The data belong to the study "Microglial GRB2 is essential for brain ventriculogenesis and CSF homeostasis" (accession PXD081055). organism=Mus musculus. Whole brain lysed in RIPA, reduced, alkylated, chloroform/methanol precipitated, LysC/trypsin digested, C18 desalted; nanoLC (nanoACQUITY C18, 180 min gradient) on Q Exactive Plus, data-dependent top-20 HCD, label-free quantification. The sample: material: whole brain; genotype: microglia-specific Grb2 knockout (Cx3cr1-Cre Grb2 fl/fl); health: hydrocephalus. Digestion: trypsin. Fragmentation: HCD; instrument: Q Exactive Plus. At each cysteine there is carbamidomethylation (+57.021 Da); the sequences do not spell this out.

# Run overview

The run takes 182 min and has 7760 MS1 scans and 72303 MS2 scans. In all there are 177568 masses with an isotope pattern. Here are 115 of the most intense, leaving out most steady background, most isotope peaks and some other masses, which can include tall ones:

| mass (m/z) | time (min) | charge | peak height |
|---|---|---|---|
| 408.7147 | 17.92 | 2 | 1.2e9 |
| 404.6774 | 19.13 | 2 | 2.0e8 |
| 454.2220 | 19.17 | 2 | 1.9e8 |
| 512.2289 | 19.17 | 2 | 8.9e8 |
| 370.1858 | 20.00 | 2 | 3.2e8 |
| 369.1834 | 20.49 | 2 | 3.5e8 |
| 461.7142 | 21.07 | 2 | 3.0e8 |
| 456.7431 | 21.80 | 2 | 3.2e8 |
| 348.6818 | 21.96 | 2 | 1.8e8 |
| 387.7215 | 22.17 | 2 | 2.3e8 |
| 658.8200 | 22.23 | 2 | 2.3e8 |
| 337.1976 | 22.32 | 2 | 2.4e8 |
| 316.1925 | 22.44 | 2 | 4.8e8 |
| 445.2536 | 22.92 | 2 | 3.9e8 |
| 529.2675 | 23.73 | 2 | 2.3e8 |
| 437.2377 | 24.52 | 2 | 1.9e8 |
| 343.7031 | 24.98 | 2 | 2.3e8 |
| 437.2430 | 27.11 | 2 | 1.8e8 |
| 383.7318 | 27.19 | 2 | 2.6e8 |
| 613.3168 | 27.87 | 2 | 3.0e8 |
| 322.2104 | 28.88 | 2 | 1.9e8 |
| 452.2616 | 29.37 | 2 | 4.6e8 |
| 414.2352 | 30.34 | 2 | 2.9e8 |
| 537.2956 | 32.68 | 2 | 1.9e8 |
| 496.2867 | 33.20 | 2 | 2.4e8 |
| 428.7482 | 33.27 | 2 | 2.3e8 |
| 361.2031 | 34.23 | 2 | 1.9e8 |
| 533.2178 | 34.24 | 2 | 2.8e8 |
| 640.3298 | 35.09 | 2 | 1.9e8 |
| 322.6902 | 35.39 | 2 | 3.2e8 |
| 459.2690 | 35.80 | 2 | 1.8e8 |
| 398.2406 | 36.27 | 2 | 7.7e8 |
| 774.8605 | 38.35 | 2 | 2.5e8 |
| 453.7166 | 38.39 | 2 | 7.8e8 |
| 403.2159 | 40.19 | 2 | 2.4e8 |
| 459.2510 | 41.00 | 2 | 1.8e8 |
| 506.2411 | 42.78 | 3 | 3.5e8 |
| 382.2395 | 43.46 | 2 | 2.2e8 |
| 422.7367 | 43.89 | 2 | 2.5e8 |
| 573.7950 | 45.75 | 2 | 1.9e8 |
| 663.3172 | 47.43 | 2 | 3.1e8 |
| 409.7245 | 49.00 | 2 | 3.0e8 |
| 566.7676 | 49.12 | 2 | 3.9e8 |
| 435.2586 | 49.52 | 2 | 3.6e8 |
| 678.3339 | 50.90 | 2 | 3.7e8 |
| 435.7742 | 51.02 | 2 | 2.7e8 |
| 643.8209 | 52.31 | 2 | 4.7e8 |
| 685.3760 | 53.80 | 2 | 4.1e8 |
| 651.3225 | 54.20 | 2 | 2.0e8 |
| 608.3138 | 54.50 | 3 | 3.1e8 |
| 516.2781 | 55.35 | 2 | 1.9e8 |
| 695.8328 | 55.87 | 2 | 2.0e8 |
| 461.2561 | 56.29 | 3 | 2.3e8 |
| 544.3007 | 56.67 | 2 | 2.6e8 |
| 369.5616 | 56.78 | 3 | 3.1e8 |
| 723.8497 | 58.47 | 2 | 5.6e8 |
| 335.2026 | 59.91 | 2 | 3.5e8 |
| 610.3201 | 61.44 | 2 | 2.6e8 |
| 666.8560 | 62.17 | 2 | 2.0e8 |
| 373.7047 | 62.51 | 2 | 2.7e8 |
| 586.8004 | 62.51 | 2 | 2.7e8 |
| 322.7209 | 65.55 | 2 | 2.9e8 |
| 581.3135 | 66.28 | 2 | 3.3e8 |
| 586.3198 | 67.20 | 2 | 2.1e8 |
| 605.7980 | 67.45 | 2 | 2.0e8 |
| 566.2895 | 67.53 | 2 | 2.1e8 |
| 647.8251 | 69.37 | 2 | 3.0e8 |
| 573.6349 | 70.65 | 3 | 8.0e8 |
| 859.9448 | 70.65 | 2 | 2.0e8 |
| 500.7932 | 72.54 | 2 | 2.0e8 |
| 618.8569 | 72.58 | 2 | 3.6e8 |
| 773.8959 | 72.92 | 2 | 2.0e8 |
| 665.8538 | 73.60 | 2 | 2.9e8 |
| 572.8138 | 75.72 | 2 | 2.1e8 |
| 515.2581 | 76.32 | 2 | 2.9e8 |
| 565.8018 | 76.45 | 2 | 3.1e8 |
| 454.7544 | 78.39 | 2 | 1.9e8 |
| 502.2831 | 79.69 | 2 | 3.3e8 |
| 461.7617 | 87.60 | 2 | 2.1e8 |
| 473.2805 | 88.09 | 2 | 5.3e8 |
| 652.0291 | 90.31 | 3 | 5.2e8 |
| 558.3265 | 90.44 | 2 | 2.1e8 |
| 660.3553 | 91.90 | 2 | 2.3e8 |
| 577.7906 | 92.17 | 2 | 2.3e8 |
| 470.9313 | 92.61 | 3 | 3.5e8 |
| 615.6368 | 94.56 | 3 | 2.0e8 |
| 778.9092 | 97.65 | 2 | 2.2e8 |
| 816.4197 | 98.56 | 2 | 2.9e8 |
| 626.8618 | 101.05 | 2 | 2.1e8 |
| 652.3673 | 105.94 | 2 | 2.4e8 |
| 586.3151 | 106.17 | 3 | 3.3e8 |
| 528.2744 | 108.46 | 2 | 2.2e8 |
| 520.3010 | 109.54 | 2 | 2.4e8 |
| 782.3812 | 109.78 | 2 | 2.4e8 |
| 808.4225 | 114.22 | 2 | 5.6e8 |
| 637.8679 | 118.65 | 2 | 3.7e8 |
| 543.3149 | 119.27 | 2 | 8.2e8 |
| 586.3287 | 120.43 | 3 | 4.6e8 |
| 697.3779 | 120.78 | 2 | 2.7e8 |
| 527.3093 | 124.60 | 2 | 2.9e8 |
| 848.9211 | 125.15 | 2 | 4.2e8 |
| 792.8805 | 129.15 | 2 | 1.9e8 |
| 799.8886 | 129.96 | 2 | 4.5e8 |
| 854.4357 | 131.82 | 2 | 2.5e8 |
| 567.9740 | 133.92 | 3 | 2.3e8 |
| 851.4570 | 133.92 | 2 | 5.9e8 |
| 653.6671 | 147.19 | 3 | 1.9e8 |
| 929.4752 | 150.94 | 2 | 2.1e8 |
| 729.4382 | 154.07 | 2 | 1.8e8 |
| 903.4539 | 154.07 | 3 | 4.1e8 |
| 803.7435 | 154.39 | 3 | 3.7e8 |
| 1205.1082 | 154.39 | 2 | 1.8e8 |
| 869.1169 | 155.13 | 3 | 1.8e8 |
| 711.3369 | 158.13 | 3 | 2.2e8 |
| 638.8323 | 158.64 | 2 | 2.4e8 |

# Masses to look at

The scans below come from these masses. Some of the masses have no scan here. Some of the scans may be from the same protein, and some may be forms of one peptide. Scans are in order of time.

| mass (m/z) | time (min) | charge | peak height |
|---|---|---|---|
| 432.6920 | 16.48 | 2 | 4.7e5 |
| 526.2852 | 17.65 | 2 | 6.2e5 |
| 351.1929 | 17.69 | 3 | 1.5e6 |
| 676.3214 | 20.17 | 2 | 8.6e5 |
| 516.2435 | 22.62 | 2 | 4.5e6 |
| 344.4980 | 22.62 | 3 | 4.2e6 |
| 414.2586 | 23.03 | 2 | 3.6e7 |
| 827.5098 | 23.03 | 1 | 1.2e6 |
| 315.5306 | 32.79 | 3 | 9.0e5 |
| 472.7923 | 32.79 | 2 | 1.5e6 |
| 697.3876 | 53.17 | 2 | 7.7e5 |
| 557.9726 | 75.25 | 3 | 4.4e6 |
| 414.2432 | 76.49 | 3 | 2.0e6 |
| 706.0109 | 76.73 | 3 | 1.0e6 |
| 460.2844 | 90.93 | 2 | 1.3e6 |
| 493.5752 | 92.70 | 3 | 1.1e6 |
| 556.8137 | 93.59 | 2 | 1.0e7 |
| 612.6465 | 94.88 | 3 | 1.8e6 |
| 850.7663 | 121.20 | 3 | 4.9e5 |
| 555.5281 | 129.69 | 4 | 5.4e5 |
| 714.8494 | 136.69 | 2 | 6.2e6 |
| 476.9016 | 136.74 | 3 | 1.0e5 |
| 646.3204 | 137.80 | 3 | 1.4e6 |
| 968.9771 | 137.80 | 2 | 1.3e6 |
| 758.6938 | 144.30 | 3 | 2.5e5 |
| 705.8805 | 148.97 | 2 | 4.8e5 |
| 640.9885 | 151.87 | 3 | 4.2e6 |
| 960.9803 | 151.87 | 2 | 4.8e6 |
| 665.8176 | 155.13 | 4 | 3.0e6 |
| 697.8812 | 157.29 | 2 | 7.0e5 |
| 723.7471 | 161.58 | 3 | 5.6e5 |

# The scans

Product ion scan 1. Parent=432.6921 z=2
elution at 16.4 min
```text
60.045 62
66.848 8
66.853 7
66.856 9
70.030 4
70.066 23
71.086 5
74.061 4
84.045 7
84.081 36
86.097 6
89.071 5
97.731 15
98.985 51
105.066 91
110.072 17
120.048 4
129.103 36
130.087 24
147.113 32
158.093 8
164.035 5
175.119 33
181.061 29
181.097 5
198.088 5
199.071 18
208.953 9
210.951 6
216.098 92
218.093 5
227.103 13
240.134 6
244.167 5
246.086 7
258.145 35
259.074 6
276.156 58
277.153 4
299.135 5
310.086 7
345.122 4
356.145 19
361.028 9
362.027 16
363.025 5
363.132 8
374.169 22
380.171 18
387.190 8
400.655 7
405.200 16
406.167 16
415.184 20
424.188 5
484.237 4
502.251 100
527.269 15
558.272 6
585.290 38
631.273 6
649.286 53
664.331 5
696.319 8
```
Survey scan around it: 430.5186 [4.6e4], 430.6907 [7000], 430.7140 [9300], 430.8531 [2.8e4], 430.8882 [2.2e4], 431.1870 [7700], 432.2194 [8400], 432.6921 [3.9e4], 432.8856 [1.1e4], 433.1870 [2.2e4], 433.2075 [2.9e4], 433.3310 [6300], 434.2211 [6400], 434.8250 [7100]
Proposed peptide: SQM[+15.9949]PEEK, 99%
Peak annotations: a1 (60.045) | imm(P) (70.066) | imm(E-18) (84.045) | imm(K-17) (84.081) | y1-18 (129.103) | y1-17 (130.087) | y1 (147.113) | b2-18 (198.088) | b2-17 (199.071) | b2 (216.098) | internal-PE (227.103) | y2-18 (258.145) | y2 (276.156) | b3-64 (299.135) | b3-18 (345.122) | internal-PEE (356.145) | b3 (363.132) | y6-18^2 (380.171) | y3-18 (387.190) | y3 (405.200) | y4-18 (484.237) | y4 (502.251) | y5-64 (585.290) | y5-18 (631.273) | y5 (649.286)

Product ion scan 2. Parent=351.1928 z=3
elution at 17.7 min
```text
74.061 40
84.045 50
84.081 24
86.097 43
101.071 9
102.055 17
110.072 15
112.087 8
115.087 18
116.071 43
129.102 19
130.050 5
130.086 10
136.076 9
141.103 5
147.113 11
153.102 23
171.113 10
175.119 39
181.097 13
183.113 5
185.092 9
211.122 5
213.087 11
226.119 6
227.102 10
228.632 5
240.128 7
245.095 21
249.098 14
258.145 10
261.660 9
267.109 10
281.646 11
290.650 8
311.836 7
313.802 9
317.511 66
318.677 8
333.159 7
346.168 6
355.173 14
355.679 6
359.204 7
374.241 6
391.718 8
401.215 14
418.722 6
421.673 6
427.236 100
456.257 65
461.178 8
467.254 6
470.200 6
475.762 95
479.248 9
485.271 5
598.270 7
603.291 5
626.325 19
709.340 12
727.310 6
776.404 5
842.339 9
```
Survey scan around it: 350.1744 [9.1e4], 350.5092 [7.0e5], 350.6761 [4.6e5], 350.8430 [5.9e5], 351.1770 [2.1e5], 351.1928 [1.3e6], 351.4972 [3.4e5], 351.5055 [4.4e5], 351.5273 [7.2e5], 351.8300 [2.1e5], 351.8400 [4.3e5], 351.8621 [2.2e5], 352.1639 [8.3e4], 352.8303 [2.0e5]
Proposed peptide: TPARPQPER, 99%
Peak annotations: a1 (74.061) | imm(E-18) (84.045) | imm(Q) (101.071) | imm(E) (102.055) | imm(R-17) (112.087) | a2 (171.113) | y1 (175.119) | b2-18 (181.097) | y8^3 (317.511) | y6^2 (391.718) | y3 (401.215) | y7-17^2 (418.722) | y7^2 (427.236) | y8-17^2 (467.254) | y8^2 (475.762) | y5 (626.325)

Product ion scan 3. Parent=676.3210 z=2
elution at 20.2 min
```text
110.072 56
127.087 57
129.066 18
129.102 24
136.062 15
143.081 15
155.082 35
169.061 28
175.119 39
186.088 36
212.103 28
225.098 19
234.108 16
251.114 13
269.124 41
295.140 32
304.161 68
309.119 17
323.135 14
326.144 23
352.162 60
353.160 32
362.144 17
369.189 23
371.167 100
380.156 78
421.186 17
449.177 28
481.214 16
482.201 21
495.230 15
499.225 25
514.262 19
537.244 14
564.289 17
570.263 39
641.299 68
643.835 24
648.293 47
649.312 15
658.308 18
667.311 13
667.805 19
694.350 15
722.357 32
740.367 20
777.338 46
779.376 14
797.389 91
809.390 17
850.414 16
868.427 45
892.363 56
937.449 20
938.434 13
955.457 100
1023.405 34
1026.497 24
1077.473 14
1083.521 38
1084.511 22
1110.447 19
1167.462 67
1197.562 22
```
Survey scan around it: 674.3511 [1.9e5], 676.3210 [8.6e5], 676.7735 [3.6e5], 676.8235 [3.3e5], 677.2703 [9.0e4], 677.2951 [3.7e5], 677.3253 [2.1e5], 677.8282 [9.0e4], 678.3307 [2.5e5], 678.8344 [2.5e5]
Proposed peptide: GPNGASAGVAAQHSQ, 99%
Peak annotations: imm(H) (110.072) | a2 (127.087) | y1-18 (129.066) | internal-AA (143.081) | b2 (155.082) | internal-PN (212.103) | internal-HS (225.098) | y2 (234.108) | b3-18 (251.114) | b3 (269.124) | b4-17 (309.119) | b4 (326.144) | y3-18 (353.160) | y3 (371.167) | b5-17 (380.156) | y4-18 (481.214) | y4-17 (482.201) | y4 (499.225) | b7-18 (537.244) | y5 (570.263) | y6 (641.299) | precursor-18^2 (667.311) | precursor-17^2 (667.805) | y7-18 (722.357) | y7 (740.367) | y8-18 (779.376) | y8 (797.389) | y9-18 (850.414) | y9 (868.427) | y10-18 (937.449) | y10-17 (938.434) | y10 (955.457) | y11 (1026.497) | y12 (1083.521) | y13 (1197.562)

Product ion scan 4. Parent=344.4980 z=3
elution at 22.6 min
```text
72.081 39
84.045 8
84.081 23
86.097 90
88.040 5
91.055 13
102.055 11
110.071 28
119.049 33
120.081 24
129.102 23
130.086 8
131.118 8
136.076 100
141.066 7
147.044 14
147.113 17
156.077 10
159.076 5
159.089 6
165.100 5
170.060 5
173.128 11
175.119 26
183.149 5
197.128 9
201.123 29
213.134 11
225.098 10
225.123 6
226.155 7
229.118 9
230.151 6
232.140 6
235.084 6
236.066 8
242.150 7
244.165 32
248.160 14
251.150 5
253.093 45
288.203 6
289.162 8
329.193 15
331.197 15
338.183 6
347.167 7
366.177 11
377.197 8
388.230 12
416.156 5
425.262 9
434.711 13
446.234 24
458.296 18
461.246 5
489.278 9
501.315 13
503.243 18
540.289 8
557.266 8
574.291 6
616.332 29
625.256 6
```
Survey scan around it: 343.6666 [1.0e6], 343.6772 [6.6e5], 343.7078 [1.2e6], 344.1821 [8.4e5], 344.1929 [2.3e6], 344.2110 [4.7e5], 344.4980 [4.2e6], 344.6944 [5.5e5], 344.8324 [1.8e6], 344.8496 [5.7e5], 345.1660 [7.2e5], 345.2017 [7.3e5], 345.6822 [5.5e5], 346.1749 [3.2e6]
Proposed peptide: YDHLGDSPK, 99%
Peak annotations: imm(K-17) (84.081) | imm(L/I) (86.097) | imm(D) (88.040) | imm(H) (110.071) | y1-18 (129.102) | y1-17 (130.086) | imm(Y) (136.076) | y1 (147.113) | y2-18 (226.155) | y2 (244.165) | y3 (331.197) | internal-DHL (366.177) | y7^2 (377.197) | b3 (416.156) | y8^2 (434.711) | y5 (503.243) | y6 (616.332)

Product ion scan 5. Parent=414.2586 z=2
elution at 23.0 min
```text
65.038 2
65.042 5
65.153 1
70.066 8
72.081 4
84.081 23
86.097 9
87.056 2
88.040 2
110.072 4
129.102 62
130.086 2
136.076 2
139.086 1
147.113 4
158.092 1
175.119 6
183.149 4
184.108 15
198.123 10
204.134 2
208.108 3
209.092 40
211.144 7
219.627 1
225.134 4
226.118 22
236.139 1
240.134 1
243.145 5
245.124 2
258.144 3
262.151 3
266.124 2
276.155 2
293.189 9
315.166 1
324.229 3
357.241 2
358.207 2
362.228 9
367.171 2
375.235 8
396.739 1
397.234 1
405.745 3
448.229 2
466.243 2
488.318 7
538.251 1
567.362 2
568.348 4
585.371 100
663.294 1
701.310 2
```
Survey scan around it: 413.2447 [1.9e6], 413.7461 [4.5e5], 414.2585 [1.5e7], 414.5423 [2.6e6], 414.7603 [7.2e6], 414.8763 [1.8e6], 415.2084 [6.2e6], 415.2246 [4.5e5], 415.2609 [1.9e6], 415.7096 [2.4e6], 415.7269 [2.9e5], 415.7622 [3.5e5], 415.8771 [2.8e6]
Proposed peptide: NKPLISR, 99%
Peak annotations: imm(P) (70.066) | imm(K-17) (84.081) | imm(L/I) (86.097) | a1 (87.056) | y1-17 (158.092) | y1 (175.119) | internal-PL-28 (183.149) | internal-PL (211.144) | b2-18 (225.134) | b2-17 (226.118) | b2 (243.145) | y2-17 (245.124) | y2 (262.151) | y5^2 (293.189) | internal-PLI (324.229) | y6^2 (357.241) | y3-17 (358.207) | y3 (375.235) | precursor-17^2 (405.745) | y4 (488.318) | y5-18 (567.362) | y5-17 (568.348) | y5 (585.371)

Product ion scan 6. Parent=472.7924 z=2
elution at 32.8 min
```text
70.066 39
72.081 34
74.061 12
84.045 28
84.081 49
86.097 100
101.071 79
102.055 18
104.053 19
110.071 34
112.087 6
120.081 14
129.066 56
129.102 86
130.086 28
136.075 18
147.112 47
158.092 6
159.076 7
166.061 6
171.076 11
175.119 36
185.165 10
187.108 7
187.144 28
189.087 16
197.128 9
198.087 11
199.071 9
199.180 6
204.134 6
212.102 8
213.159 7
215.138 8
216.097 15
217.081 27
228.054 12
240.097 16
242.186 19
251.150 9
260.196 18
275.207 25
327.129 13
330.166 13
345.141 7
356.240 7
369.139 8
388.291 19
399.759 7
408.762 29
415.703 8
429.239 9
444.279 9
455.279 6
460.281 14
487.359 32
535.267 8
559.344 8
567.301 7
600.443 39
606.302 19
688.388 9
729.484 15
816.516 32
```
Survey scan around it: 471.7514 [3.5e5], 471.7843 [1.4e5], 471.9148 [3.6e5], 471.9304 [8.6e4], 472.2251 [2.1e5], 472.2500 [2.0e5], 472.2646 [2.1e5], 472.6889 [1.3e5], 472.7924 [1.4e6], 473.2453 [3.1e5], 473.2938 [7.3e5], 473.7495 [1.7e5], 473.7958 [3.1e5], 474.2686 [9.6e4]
Proposed peptide: GASEIVLKK, 99%
Peak annotations: imm(V) (72.081) | imm(E-18) (84.045) | imm(K-17) (84.081) | imm(L/I) (86.097) | a2 (101.071) | imm(E) (102.055) | b2 (129.066) | y1-18 (129.102) | y1-17 (130.086) | y1 (147.112) | internal-AS (159.076) | internal-IV-28 (185.165) | internal-SE-28 (189.087) | b3-18 (198.087) | internal-SE-18 (199.071) | internal-IV (213.159) | b3 (216.097) | internal-SE (217.081) | internal-LK (242.186) | y2 (275.207) | b4-18 (327.129) | internal-SEI (330.166) | b4 (345.141) | y6-18^2 (356.240) | y3 (388.291) | y7-18^2 (399.759) | y7^2 (408.762) | y8^2 (444.279) | y4 (487.359) | y5 (600.443) | y6 (729.484) | y7 (816.516)

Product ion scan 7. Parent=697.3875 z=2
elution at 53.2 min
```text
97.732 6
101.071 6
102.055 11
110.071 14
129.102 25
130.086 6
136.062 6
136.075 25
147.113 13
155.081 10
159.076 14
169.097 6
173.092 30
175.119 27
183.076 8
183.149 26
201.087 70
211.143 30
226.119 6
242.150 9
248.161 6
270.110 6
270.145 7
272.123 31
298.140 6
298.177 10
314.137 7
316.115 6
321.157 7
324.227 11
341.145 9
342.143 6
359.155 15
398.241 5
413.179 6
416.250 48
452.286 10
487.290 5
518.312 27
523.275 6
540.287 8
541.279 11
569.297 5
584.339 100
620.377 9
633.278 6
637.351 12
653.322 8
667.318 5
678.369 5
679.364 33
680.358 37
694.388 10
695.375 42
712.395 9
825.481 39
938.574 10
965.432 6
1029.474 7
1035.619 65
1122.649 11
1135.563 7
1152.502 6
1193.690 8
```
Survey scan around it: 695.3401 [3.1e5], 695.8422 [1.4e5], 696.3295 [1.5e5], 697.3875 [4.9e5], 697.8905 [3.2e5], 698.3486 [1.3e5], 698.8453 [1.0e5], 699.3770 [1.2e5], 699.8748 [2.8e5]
Proposed peptide: AEASPIIQPAPATK, 99%
Peak annotations: imm(Q) (101.071) | imm(E) (102.055) | y1-18 (129.102) | y1-17 (130.086) | y1 (147.113) | internal-AS (159.076) | internal-PA (169.097) | a2 (173.092) | b2-18 (183.076) | internal-PI-28 (183.149) | b2 (201.087) | internal-PI (211.143) | internal-QP (226.119) | internal-IQ (242.150) | y2 (248.161) | internal-PAT (270.145) | b3 (272.123) | internal-SPI (298.177) | internal-PII (324.227) | b4-18 (341.145) | b4 (359.155) | y4-18 (398.241) | y4 (416.250) | internal-PIIQ (452.286) | y5 (487.290) | y10^2 (518.312) | b6 (569.297) | y6 (584.339) | internal-PIIQPA (620.377) | y7-18 (694.388) | y7-17 (695.375) | y7 (712.395) | y8 (825.481) | y9 (938.574) | y10 (1035.619) | y11 (1122.649) | y12 (1193.690)

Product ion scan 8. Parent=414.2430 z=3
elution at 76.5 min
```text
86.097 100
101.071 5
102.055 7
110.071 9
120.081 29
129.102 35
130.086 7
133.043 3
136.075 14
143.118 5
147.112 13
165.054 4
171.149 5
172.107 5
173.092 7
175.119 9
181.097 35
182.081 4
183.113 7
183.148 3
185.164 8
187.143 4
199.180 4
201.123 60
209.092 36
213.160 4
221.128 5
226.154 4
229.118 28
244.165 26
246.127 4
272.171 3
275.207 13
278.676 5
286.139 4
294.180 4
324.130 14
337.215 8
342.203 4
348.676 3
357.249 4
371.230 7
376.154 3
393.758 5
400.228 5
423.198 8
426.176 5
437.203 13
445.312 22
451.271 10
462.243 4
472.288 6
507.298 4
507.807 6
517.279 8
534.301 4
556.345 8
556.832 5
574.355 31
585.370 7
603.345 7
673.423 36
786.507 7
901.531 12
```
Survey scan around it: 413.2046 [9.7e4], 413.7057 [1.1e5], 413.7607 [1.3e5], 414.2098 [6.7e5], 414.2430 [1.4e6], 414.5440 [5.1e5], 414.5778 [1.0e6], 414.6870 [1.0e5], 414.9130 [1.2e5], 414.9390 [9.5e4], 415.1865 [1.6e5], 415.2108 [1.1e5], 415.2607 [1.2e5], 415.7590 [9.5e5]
Proposed peptide: EPIDIVEGIKK, 99%
Peak annotations: imm(L/I) (86.097) | a1 (102.055) | y1-18 (129.102) | y1-17 (130.086) | y1 (147.112) | internal-IV-28 (185.164) | internal-ID-28 (201.123) | b2-18 (209.092) | internal-IV (213.160) | internal-ID (229.118) | y2 (275.207) | y5-18^2 (278.676) | internal-VEG (286.139) | y6^2 (337.215) | internal-IDI (342.203) | y10^3 (371.230) | y7^2 (393.758) | b4-18 (437.203) | y4 (445.312) | y8^2 (451.271) | y9^2 (507.807) | y5 (574.355) | y6 (673.423) | y7 (786.507) | y8 (901.531)

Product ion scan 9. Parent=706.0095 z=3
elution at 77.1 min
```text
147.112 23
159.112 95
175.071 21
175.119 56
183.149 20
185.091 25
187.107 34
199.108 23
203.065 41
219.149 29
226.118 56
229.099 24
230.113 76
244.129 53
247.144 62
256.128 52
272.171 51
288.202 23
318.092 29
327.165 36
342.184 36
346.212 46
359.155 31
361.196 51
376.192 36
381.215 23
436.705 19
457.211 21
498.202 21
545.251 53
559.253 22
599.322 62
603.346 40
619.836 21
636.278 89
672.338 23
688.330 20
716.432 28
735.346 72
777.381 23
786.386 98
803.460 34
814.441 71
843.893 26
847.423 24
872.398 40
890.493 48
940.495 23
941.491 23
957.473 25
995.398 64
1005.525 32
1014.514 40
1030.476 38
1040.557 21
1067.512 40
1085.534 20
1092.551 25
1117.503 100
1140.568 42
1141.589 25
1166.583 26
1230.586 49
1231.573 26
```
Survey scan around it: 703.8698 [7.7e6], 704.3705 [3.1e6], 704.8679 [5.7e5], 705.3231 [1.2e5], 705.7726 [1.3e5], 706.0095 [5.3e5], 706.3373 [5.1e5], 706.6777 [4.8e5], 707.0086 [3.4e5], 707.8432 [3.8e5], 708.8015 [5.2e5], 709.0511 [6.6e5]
Proposed peptide: SVDKDPMLLSGTHVMEGSGR, 99%
Peak annotations: a2 (159.112) | y1 (175.119) | b2 (187.107) | internal-PML (342.184) | internal-DKD (359.155) | y4 (376.192) | y8^2 (436.705) | internal-DPML (457.211) | b5 (545.251) | y11^2 (559.253) | internal-PMLLSG (599.322) | y6 (636.278) | y13^2 (672.338) | y7 (735.346) | y15-18^2 (777.381) | y15^2 (786.386) | y16^2 (843.893) | y8 (872.398) | y10 (1030.476) | y11 (1117.503) | y12 (1230.586)

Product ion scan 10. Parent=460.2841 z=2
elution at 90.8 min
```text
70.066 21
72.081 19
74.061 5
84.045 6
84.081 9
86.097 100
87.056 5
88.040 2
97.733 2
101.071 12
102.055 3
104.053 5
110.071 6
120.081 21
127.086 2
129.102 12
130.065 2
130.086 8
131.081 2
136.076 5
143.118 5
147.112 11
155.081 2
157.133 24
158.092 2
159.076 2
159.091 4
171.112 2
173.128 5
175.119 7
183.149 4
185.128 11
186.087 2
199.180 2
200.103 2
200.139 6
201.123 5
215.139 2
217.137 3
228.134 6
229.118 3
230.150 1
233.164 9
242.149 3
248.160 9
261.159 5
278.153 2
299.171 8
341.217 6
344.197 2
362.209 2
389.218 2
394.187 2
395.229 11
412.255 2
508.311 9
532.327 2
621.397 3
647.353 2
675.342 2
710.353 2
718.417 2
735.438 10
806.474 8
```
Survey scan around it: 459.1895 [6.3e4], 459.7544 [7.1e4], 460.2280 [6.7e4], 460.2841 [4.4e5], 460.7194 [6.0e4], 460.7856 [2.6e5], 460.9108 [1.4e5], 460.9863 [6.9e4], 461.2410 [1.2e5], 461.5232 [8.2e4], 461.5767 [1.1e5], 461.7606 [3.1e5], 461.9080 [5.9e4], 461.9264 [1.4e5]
Proposed peptide: LANILFTK, 99%
Peak annotations: imm(T) (74.061) | imm(K-17) (84.081) | imm(L/I) (86.097) | imm(N) (87.056) | imm(F) (120.081) | y1-18 (129.102) | y1-17 (130.086) | y1 (147.112) | a2 (157.133) | internal-AN-28 (158.092) | b2 (185.128) | internal-AN (186.087) | internal-NI-28 (200.139) | internal-NI (228.134) | y2-18 (230.150) | internal-LF-28 (233.164) | y2 (248.160) | internal-LF (261.159) | b3 (299.171) | internal-NIL (341.217) | internal-LFT-18 (344.197) | internal-LFT (362.209) | y3 (395.229) | b4 (412.255) | y4 (508.311) | y5 (621.397) | y6-17 (718.417) | y6 (735.438) | y7 (806.474)

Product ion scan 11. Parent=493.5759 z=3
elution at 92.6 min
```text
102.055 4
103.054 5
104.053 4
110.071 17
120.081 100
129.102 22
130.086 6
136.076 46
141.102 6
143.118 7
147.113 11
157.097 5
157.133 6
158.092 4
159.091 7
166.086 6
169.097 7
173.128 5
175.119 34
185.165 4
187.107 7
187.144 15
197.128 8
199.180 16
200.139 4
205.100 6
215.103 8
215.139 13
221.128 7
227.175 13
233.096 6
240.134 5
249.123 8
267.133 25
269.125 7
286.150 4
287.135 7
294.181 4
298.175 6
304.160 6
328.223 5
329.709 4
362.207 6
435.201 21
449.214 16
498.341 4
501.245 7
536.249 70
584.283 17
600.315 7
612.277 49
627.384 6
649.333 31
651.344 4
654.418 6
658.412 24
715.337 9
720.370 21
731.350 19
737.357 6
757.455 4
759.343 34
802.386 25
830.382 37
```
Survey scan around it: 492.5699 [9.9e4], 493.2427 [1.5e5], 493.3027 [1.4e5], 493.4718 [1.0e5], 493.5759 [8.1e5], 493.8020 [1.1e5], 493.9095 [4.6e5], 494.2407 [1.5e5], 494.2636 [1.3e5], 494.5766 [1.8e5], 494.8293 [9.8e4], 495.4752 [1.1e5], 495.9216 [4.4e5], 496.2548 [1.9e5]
Proposed peptide: REYYFAITMER, 99%
Peak annotations: imm(E) (102.055) | imm(M) (104.053) | imm(F) (120.081) | imm(Y) (136.076) | y1-17 (158.092) | y1 (175.119) | internal-IT-28 (187.144) | internal-IT-18 (197.128) | internal-TM-28 (205.100) | internal-IT (215.139) | internal-TM (233.096) | b2-17 (269.125) | b2 (286.150) | y2-17 (287.135) | y2 (304.160) | y3 (435.201) | b3 (449.214) | y4 (536.249) | a4 (584.283) | b4 (612.277) | y5 (649.333) | y6 (720.370) | a5 (731.350) | b5 (759.343) | a6 (802.386) | b6 (830.382)

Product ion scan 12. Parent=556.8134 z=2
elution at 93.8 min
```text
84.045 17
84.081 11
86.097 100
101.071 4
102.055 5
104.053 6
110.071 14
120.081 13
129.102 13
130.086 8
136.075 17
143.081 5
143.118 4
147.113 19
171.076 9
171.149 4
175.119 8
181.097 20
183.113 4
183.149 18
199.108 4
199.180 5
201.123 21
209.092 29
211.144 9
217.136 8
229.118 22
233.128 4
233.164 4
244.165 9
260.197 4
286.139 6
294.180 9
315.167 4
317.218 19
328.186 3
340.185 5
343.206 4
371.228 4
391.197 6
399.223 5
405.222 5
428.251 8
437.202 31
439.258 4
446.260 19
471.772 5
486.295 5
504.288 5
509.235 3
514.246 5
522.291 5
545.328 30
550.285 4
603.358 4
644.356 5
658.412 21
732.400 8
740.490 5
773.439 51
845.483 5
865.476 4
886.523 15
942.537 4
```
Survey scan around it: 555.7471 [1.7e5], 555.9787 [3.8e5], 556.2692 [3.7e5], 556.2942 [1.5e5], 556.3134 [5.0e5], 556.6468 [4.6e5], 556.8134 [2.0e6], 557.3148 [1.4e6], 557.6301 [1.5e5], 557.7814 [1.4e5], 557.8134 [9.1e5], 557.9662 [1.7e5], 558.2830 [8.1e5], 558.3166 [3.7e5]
Compared with scan 8, the neutral mass is about 128.09 Da lighter. Recurring here: scan 8's y1. Moved by the same mass: scan 8's y4 to 317.218 (y3 here), y5 to 446.260 (y4 here), y6 to 545.328 (y5 here), y7 to 658.412 (y6 here), y8 to 773.439 (y7 here).
Proposed peptide: EPIDIVEGIK, 99%
Peak annotations: imm(E-18) (84.045) | imm(K-17) (84.081) | imm(L/I) (86.097) | a1 (102.055) | y1-18 (129.102) | y1-17 (130.086) | y1 (147.113) | internal-PI-28 (183.149) | a2 (199.108) | internal-ID-28 (201.123) | b2-18 (209.092) | internal-PI (211.144) | internal-ID (229.118) | y2 (260.197) | internal-VEG (286.139) | y3 (317.218) | internal-DIV (328.186) | b3 (340.185) | internal-IVEG (399.223) | y4-18 (428.251) | b4-18 (437.202) | y4 (446.260) | y5 (545.328) | b5-18 (550.285) | y6 (658.412) | y7 (773.439) | y8 (886.523)

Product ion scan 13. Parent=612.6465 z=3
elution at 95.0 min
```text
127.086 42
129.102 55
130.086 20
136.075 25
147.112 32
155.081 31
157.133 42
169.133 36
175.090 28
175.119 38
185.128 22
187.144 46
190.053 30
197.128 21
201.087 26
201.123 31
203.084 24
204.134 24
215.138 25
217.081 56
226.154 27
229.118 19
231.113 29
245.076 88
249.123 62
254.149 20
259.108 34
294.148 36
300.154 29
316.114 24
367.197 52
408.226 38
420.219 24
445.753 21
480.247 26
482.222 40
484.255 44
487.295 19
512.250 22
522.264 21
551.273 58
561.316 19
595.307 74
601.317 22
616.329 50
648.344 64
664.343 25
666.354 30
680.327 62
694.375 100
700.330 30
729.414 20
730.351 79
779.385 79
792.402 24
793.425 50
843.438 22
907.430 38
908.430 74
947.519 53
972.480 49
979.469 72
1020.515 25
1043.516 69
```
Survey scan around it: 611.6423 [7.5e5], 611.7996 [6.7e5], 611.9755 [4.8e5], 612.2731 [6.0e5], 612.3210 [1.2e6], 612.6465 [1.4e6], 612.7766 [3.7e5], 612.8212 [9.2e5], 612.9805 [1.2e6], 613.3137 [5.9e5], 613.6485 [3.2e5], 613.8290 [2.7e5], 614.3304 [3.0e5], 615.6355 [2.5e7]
Proposed peptide: TIRPM[+15.9949]DIEAIEASVM[+15.9949]K, 99%
Peak annotations: y1-18 (129.102) | y1-17 (130.086) | y1 (147.112) | a2 (187.144) | b2-18 (197.128) | b2 (215.138) | y2 (294.148) | y4 (480.247) | b9^2 (522.264) | y6-64 (616.329) | b6-64 (666.354) | y6 (680.327) | y7-64 (729.414) | b6 (730.351) | b7 (843.438) | b8 (972.480) | b9 (1043.516)
Apparently also in the isolation window: EFGPVVIDYGK [z=2] - y2 (204.134) | y3 (367.197) | y4 (482.222) | y5 (595.307) | y6 (694.375) | y9 (947.519)

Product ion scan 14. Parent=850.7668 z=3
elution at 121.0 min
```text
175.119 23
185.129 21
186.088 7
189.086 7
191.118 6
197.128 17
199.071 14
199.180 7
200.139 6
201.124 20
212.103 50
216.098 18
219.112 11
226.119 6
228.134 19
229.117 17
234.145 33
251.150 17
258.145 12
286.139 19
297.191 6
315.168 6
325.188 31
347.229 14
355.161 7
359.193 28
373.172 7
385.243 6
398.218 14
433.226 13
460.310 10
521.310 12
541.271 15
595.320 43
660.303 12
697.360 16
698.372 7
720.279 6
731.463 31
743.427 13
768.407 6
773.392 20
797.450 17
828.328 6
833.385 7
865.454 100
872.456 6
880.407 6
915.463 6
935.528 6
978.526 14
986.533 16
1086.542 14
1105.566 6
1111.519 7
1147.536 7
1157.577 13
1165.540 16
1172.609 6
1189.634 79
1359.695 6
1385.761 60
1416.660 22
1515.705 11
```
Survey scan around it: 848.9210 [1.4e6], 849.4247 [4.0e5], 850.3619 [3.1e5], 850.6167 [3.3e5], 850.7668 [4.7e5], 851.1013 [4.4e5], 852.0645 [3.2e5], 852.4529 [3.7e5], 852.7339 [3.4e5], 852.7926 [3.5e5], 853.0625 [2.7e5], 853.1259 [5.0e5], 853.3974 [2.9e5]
Proposed peptide: DGLSSYDLSQVPVPNLPAGVHEAGK, 90%
Peak annotations: internal-PAG (226.119) | internal-AGV (228.134) | a3 (258.145) | b3 (286.139) | internal-SQV (315.168) | internal-QVP (325.188) | b4-18 (355.161) | b4 (373.172) | y9^2 (433.226) | internal-PVPNL (521.310) | y5 (541.271) | y12^2 (595.320) | y7 (697.360) | b7-18 (720.279) | y8 (768.407) | y9 (865.454) | y10 (978.526) | b11-18 (1147.536) | b11 (1165.540) | y12-17 (1172.609) | y12 (1189.634) | y14 (1385.761)

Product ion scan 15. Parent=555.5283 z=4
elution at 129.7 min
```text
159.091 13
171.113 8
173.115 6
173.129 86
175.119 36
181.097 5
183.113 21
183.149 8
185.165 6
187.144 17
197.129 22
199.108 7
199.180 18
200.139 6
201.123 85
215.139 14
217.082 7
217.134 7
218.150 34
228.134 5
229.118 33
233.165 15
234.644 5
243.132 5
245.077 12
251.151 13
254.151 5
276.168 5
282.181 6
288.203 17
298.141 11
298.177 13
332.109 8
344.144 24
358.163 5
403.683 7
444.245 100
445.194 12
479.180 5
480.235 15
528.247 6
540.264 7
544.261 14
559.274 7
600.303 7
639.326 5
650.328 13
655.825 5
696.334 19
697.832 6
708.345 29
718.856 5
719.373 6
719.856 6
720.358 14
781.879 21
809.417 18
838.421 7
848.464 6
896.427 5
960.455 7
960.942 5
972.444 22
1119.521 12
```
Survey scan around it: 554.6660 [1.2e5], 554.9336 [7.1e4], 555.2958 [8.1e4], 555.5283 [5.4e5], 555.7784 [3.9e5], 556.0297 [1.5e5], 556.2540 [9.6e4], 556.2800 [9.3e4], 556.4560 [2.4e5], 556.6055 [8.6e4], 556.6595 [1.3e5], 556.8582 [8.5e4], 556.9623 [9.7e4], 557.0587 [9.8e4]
Proposed peptide: VTVEDLFSEDFKIHDPEAK, 99%
Peak annotations: a2 (173.129) | b2-18 (183.113) | y2-18 (200.139) | b2 (201.123) | internal-SE (217.082) | y2 (218.150) | internal-VE (229.118) | internal-ED (245.077) | internal-IH (251.151) | internal-FK (276.168) | b3-18 (282.181) | internal-PEA (298.141) | internal-SED (332.109) | internal-VED (344.144) | internal-EDL (358.163) | y4 (444.245) | internal-TVED (445.194) | internal-FSED (479.180) | b5 (544.261) | y5 (559.274) | y10^2 (600.303) | y11-18^2 (655.825) | y6 (696.334) | y12^2 (708.345) | y13^2 (781.879) | y7 (809.417) | y14^2 (838.421) | y16^2 (960.455)

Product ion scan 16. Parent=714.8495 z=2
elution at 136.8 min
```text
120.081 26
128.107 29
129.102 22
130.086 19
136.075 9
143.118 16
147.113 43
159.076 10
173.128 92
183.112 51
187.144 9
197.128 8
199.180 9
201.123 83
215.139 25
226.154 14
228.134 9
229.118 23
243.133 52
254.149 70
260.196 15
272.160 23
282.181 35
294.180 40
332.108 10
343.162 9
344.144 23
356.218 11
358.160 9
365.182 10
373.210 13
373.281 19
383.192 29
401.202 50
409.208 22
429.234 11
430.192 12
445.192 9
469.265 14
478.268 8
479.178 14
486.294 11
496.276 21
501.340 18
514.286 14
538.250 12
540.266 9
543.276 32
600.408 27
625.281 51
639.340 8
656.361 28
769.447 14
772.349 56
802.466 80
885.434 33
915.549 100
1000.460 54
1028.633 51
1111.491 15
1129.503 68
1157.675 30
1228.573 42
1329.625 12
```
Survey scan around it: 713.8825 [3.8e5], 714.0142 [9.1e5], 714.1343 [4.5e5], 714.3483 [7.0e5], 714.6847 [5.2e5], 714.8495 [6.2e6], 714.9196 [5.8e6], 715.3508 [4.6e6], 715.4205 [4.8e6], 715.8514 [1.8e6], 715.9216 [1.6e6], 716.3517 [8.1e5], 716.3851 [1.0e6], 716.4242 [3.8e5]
Proposed peptide: VTVEDLFSEDFK, 99%
Peak annotations: imm(F) (120.081) | y1-18 (129.102) | y1-17 (130.086) | y1 (147.113) | a2 (173.128) | b2-18 (183.112) | b2 (201.123) | internal-VE (229.118) | b3-18 (282.181) | y2 (294.180) | internal-SED (332.108) | internal-VED (344.144) | internal-EDL (358.160) | y3 (409.208) | b4 (429.234) | internal-TVED (445.192) | internal-FSED (479.178) | y4 (538.250) | y5 (625.281) | y6 (772.349) | y7 (885.434) | y8 (1000.460) | y9-18 (1111.491) | y9 (1129.503) | y10 (1228.573) | y11 (1329.625)

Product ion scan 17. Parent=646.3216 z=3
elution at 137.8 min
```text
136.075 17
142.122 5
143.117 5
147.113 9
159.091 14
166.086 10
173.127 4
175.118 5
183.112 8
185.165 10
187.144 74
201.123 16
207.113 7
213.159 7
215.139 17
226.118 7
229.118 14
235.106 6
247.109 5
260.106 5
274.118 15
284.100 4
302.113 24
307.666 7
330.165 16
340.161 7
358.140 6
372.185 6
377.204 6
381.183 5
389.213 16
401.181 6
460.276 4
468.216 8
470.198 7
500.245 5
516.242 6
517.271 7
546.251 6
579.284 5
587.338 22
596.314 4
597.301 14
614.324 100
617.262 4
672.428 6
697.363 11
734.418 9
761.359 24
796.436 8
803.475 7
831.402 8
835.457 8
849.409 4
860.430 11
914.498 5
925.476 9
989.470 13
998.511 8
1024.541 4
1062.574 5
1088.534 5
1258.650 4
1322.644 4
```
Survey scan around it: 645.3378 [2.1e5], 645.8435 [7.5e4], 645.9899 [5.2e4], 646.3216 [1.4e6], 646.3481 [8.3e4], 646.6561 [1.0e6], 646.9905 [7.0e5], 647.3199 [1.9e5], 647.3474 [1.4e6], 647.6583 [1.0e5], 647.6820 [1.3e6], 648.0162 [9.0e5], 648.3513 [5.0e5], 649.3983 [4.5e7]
Proposed peptide: TIDWVSFVEVM[+15.9949]PQNQK, 99%
Peak annotations: y1 (147.113) | imm(W) (159.091) | a2 (187.144) | internal-ID-28 (201.123) | internal-SF-28 (207.113) | b2 (215.139) | internal-PQ (226.118) | internal-ID (229.118) | internal-SF (235.106) | internal-VM[+15.9949] (247.109) | internal-DW-28 (274.118) | internal-DW (302.113) | y5^2 (307.666) | b3 (330.165) | internal-PQN (340.161) | y3-17 (372.185) | y6^2 (381.183) | y3 (389.213) | internal-DWV (401.181) | internal-PQNQ (468.216) | y4-17 (500.245) | b4 (516.242) | y4 (517.271) | b5-18 (597.301) | y5 (614.324) | y6-64 (697.363) | y6 (761.359) | b7-18 (831.402) | b7 (849.409) | y7 (860.430) | y8-64 (925.476) | y8 (989.470) | y9-64 (1024.541) | y9 (1088.534) | y11 (1322.644)

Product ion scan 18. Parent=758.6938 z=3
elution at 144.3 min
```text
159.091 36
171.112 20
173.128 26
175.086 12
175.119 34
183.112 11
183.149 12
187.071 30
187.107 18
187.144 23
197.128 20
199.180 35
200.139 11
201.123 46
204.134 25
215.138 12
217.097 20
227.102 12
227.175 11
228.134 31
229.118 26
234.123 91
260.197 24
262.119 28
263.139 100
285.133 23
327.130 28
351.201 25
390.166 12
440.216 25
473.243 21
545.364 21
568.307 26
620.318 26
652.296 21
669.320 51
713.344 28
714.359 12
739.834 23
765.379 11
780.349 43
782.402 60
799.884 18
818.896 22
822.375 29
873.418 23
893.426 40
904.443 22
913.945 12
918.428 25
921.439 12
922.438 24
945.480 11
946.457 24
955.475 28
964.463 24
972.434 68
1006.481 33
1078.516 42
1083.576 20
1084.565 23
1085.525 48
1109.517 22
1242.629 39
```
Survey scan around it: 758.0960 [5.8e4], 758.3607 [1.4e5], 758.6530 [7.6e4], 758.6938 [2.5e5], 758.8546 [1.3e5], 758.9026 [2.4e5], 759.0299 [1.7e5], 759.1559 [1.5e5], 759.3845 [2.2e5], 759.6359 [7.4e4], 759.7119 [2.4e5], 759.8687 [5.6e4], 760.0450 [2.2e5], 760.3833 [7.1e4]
Proposed peptide: NFGEEVDDGN[+0.9840]LKELFSQFGK, 45%; else NFGEEVDDGNLKELFSQFGK via the M+1 peak, 20%; else something unlisted, 35%
The extra dalton could be deamidation or an isotope peak.
Peak annotations (first sequence): y2-17 (187.107) | y2 (204.134) | a2 (234.123) | b2 (262.119) | y3 (351.201) | y14^2 (799.884) | y16^2 (913.945) | y8 (955.475) | y9 (1083.576)

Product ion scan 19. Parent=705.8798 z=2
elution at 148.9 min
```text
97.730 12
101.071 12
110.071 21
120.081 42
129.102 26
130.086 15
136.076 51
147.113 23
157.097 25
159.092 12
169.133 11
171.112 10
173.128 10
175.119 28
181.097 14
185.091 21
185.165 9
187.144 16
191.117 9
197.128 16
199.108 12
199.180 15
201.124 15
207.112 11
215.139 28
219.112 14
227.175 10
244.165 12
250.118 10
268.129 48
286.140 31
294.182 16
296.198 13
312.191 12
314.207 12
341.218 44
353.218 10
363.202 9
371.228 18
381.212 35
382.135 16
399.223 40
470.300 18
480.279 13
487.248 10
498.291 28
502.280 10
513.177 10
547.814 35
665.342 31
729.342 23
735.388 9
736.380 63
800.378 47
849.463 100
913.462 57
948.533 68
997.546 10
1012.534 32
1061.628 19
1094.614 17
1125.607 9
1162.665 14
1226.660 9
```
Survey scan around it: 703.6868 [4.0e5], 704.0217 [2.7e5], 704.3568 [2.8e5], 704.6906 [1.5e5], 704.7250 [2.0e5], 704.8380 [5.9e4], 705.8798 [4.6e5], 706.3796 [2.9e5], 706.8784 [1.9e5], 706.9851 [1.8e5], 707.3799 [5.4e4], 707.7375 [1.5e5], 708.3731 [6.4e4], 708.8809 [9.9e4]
Proposed peptide: SPTLVIAYLM[+15.9949]MR, 55%; else SPTLVIAYLMM[+15.9949]R, 40%
Same sequence; the site is what is uncertain.
Peak annotations (first sequence): imm(Y) (136.076) | a2 (157.097) | y1 (175.119) | b2 (185.091) | b3-18 (268.129) | b3 (286.140) | internal-PTL-18 (294.182) | internal-TLV-18 (296.198) | internal-PTL (312.191) | internal-TLV (314.207) | a4 (371.228) | b4-18 (381.212) | b4 (399.223) | a5 (470.300) | b5-18 (480.279) | b5 (498.291) | y4-64 (502.280) | y5-64 (665.342) | y5 (729.342) | y6-64 (736.380) | y6 (800.378) | y7-64 (849.463) | y7 (913.462) | y8-64 (948.533) | y8 (1012.534) | y9 (1125.607) | y10-64 (1162.665) | y10 (1226.660)

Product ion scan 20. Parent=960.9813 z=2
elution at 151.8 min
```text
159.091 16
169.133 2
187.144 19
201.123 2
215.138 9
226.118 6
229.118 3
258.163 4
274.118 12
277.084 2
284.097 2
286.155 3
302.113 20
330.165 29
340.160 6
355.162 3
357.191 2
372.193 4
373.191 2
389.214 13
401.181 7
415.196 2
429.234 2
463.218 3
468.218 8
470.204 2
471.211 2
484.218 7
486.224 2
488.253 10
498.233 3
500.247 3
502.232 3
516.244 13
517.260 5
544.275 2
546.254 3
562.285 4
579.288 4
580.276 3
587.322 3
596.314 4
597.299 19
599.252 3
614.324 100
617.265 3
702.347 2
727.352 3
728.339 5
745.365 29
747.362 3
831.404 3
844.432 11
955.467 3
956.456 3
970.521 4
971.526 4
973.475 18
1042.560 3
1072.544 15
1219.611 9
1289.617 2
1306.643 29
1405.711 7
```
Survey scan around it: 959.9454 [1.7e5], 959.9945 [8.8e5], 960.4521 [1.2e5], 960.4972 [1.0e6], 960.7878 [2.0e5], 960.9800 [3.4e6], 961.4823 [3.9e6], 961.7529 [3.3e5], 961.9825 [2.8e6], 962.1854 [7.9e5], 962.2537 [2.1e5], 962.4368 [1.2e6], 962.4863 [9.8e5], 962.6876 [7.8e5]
Compared with scan 17, the neutral mass is about 15.99 Da lighter. The peaks in common include that scan's b2, b3, b4, y3 and y5. Shifted by that mass: that scan's y6 to 745.365, y7 to 844.432, y8 to 973.475, y9 to 1072.544, y11 to 1306.643.
Proposed peptide: TIDWVSFVEVMPQNQK, 99%
Peak annotations: imm(W) (159.091) | a2 (187.144) | internal-ID-28 (201.123) | b2 (215.138) | internal-PQ (226.118) | internal-ID (229.118) | internal-DW-28 (274.118) | internal-WV (286.155) | internal-DW (302.113) | b3 (330.165) | internal-PQN (340.160) | y3 (389.214) | internal-DWV (401.181) | internal-IDW (415.196) | internal-SFVE (463.218) | internal-PQNQ (468.218) | a4 (488.253) | b4-18 (498.233) | y4-17 (500.247) | b4 (516.244) | b5-18 (597.299) | y5 (614.324) | b6 (702.347) | y6-17 (728.339) | y6 (745.365) | b7-18 (831.404) | y7 (844.432) | y8-18 (955.467) | y8-17 (956.456) | y8 (973.475) | y9 (1072.544) | y10 (1219.611) | b11-18 (1289.617) | y11 (1306.643) | y12 (1405.711)

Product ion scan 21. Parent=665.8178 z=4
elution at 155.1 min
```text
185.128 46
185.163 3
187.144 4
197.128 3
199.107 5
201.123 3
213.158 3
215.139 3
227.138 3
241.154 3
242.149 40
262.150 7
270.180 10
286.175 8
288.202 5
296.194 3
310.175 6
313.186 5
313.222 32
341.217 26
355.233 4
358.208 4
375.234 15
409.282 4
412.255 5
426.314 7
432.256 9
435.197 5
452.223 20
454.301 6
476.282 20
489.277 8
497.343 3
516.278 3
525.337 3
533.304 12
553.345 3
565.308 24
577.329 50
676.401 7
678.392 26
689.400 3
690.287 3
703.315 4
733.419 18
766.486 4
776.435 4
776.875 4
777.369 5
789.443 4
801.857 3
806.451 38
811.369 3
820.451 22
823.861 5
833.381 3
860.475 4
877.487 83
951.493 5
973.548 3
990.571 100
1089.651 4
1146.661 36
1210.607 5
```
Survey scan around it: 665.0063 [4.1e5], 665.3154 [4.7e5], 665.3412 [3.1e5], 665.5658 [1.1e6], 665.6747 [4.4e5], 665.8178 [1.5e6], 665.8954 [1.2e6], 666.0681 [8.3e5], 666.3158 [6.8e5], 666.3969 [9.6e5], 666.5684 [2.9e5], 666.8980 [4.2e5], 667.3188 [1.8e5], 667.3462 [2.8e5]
Proposed peptide: no peptide assigned

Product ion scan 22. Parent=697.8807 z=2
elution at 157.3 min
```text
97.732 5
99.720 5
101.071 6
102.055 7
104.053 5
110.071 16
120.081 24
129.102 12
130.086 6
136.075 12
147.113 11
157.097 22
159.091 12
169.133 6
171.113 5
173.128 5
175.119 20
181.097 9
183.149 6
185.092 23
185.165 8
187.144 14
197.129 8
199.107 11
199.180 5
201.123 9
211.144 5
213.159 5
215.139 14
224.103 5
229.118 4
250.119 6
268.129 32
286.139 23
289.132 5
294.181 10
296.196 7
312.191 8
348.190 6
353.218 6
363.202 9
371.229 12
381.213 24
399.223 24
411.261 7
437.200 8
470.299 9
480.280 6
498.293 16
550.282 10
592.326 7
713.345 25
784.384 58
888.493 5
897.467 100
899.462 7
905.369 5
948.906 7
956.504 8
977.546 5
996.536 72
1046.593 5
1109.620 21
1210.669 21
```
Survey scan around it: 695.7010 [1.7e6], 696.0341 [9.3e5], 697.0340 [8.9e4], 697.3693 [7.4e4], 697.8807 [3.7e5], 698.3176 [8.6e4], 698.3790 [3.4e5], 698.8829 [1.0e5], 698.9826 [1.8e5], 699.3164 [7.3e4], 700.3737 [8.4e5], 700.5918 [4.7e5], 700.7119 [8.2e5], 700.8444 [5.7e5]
Proposed peptide: SPTLVIAYLMMR, 99%
Peak annotations: imm(M) (104.053) | imm(Y) (136.075) | a2 (157.097) | internal-PT-28 (171.113) | y1 (175.119) | internal-PT-18 (181.097) | b2 (185.092) | internal-LV-28 (185.165) | internal-TL-28 (187.144) | internal-TL-18 (197.129) | internal-PT (199.107) | internal-LV (213.159) | internal-TL (215.139) | b3-18 (268.129) | b3 (286.139) | y2-17 (289.132) | internal-PTL-18 (294.181) | internal-PTL (312.191) | internal-IAY (348.190) | a4 (371.229) | b4-18 (381.213) | b4 (399.223) | internal-PTLV (411.261) | y3 (437.200) | a5 (470.299) | b5-18 (480.280) | b5 (498.293) | y4 (550.282) | y5 (713.345) | y6 (784.384) | y7 (897.467) | y8 (996.536) | y9 (1109.620) | y10 (1210.669)

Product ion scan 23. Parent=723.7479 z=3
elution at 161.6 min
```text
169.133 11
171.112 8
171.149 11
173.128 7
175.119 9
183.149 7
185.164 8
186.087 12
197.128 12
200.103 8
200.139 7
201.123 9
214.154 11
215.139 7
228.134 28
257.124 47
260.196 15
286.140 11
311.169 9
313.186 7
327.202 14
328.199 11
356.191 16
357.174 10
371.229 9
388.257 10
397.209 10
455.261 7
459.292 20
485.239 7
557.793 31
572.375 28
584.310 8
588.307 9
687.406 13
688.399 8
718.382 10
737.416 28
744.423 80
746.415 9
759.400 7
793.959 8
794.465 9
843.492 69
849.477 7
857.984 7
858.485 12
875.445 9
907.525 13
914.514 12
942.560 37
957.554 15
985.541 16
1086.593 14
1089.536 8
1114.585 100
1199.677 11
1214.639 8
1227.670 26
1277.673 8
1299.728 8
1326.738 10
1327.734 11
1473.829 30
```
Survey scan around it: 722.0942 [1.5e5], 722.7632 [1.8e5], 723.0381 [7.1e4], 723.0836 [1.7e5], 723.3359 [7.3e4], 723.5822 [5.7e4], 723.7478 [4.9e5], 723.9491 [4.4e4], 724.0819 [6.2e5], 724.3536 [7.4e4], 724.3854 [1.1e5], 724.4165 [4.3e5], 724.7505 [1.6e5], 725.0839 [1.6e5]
Proposed peptide: not identified

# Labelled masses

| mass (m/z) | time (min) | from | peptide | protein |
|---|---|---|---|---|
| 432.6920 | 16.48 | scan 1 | SQM[+15.9949]PEEK | Atp2b2 |
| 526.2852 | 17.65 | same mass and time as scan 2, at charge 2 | TPARPQPER | H1f10 |
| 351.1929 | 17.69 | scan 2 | TPARPQPER | H1f10 |
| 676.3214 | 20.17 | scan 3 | GPNGASAGVAAQHSQ | Pdhb |
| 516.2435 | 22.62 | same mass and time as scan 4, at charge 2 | YDHLGDSPK | Ndufs1 |
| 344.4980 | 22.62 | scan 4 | YDHLGDSPK | Ndufs1 |
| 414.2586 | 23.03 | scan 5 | NKPLISR | Atp2b2 (or a close relative) |
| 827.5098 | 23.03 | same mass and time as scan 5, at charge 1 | NKPLISR | Atp2b2 (or a close relative) |
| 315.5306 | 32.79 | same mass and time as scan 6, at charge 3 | GASEIVLKK | Atp2b2 |
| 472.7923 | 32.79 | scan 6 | GASEIVLKK | Atp2b2 |
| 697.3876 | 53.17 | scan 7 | AEASPIIQPAPATK | Usp8 |
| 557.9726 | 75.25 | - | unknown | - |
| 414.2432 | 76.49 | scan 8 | EPIDIVEGIKK | Sucla2 |
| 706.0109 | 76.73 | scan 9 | SVDKDPMLLSGTHVMEGSGR | Atp2b2 |
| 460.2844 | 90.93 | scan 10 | LANILFTK | Rdh11 |
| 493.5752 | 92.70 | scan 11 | REYYFAITMER | Sucla2 |
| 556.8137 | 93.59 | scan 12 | EPIDIVEGIK | Sucla2 |
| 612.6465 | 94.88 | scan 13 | TIRPM[+15.9949]DIEAIEASVM[+15.9949]K | Pdhb |
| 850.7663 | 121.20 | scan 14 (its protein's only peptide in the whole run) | DGLSSYDLSQVPVPNLPAGVHEAGK | Arnt2 (rests on one peptide) |
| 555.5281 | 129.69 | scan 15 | VTVEDLFSEDFKIHDPEAK | Dpp6 |
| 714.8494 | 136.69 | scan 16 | VTVEDLFSEDFK | Dpp6 |
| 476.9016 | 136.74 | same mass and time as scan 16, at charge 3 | VTVEDLFSEDFK | Dpp6 |
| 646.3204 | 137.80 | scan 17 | TIDWVSFVEVM[+15.9949]PQNQK | Atp5pd |
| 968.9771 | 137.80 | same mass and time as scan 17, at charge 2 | TIDWVSFVEVM[+15.9949]PQNQK | Atp5pd |
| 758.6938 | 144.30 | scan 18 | NFGEEVDDGN[+0.9840]LKELFSQFGK (only a guess) | a variant or close relative of Pabpc1, if the peptide is right |
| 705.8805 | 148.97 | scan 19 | SPTLVIAYLM[+15.9949]MR (site uncertain) | Dusp3 |
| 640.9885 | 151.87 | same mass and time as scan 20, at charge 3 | TIDWVSFVEVMPQNQK | Atp5pd |
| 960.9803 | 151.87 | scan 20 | TIDWVSFVEVMPQNQK | Atp5pd |
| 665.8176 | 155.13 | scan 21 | unknown | - |
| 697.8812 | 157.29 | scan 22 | SPTLVIAYLMMR | Dusp3 |
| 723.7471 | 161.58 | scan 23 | unknown | - |

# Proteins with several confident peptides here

- Scans 1, 5, 6 and 9: 4 peptides of Plasma membrane calcium-transporting ATPase 2 (Atp2b2, Q9R0K7). These scans cover residues 251-270, 544-550, 581-589 and 898-904 of its 1198 residues. 1 of the peptides could also come from a close relative.
- Scans 3 and 13: 2 peptides of Pyruvate dehydrogenase E1 component subunit beta, mitochondrial (Pdhb, Q9D051). These scans cover residues 146-160 and 270-285 of its 359 residues.
- Scans 8, 11 and 12: 3 peptides of Succinate--CoA ligase [ADP-forming] subunit beta, mitochondrial (Sucla2, Q9Z2I9). These scans cover residues 165-175 and 206-216 of its 463 residues.
- Scans 15 and 16: 2 peptides of A-type potassium channel modulatory protein DPP6 (Dpp6, Q9Z218). These scans cover residues 70-88 of its 804 residues.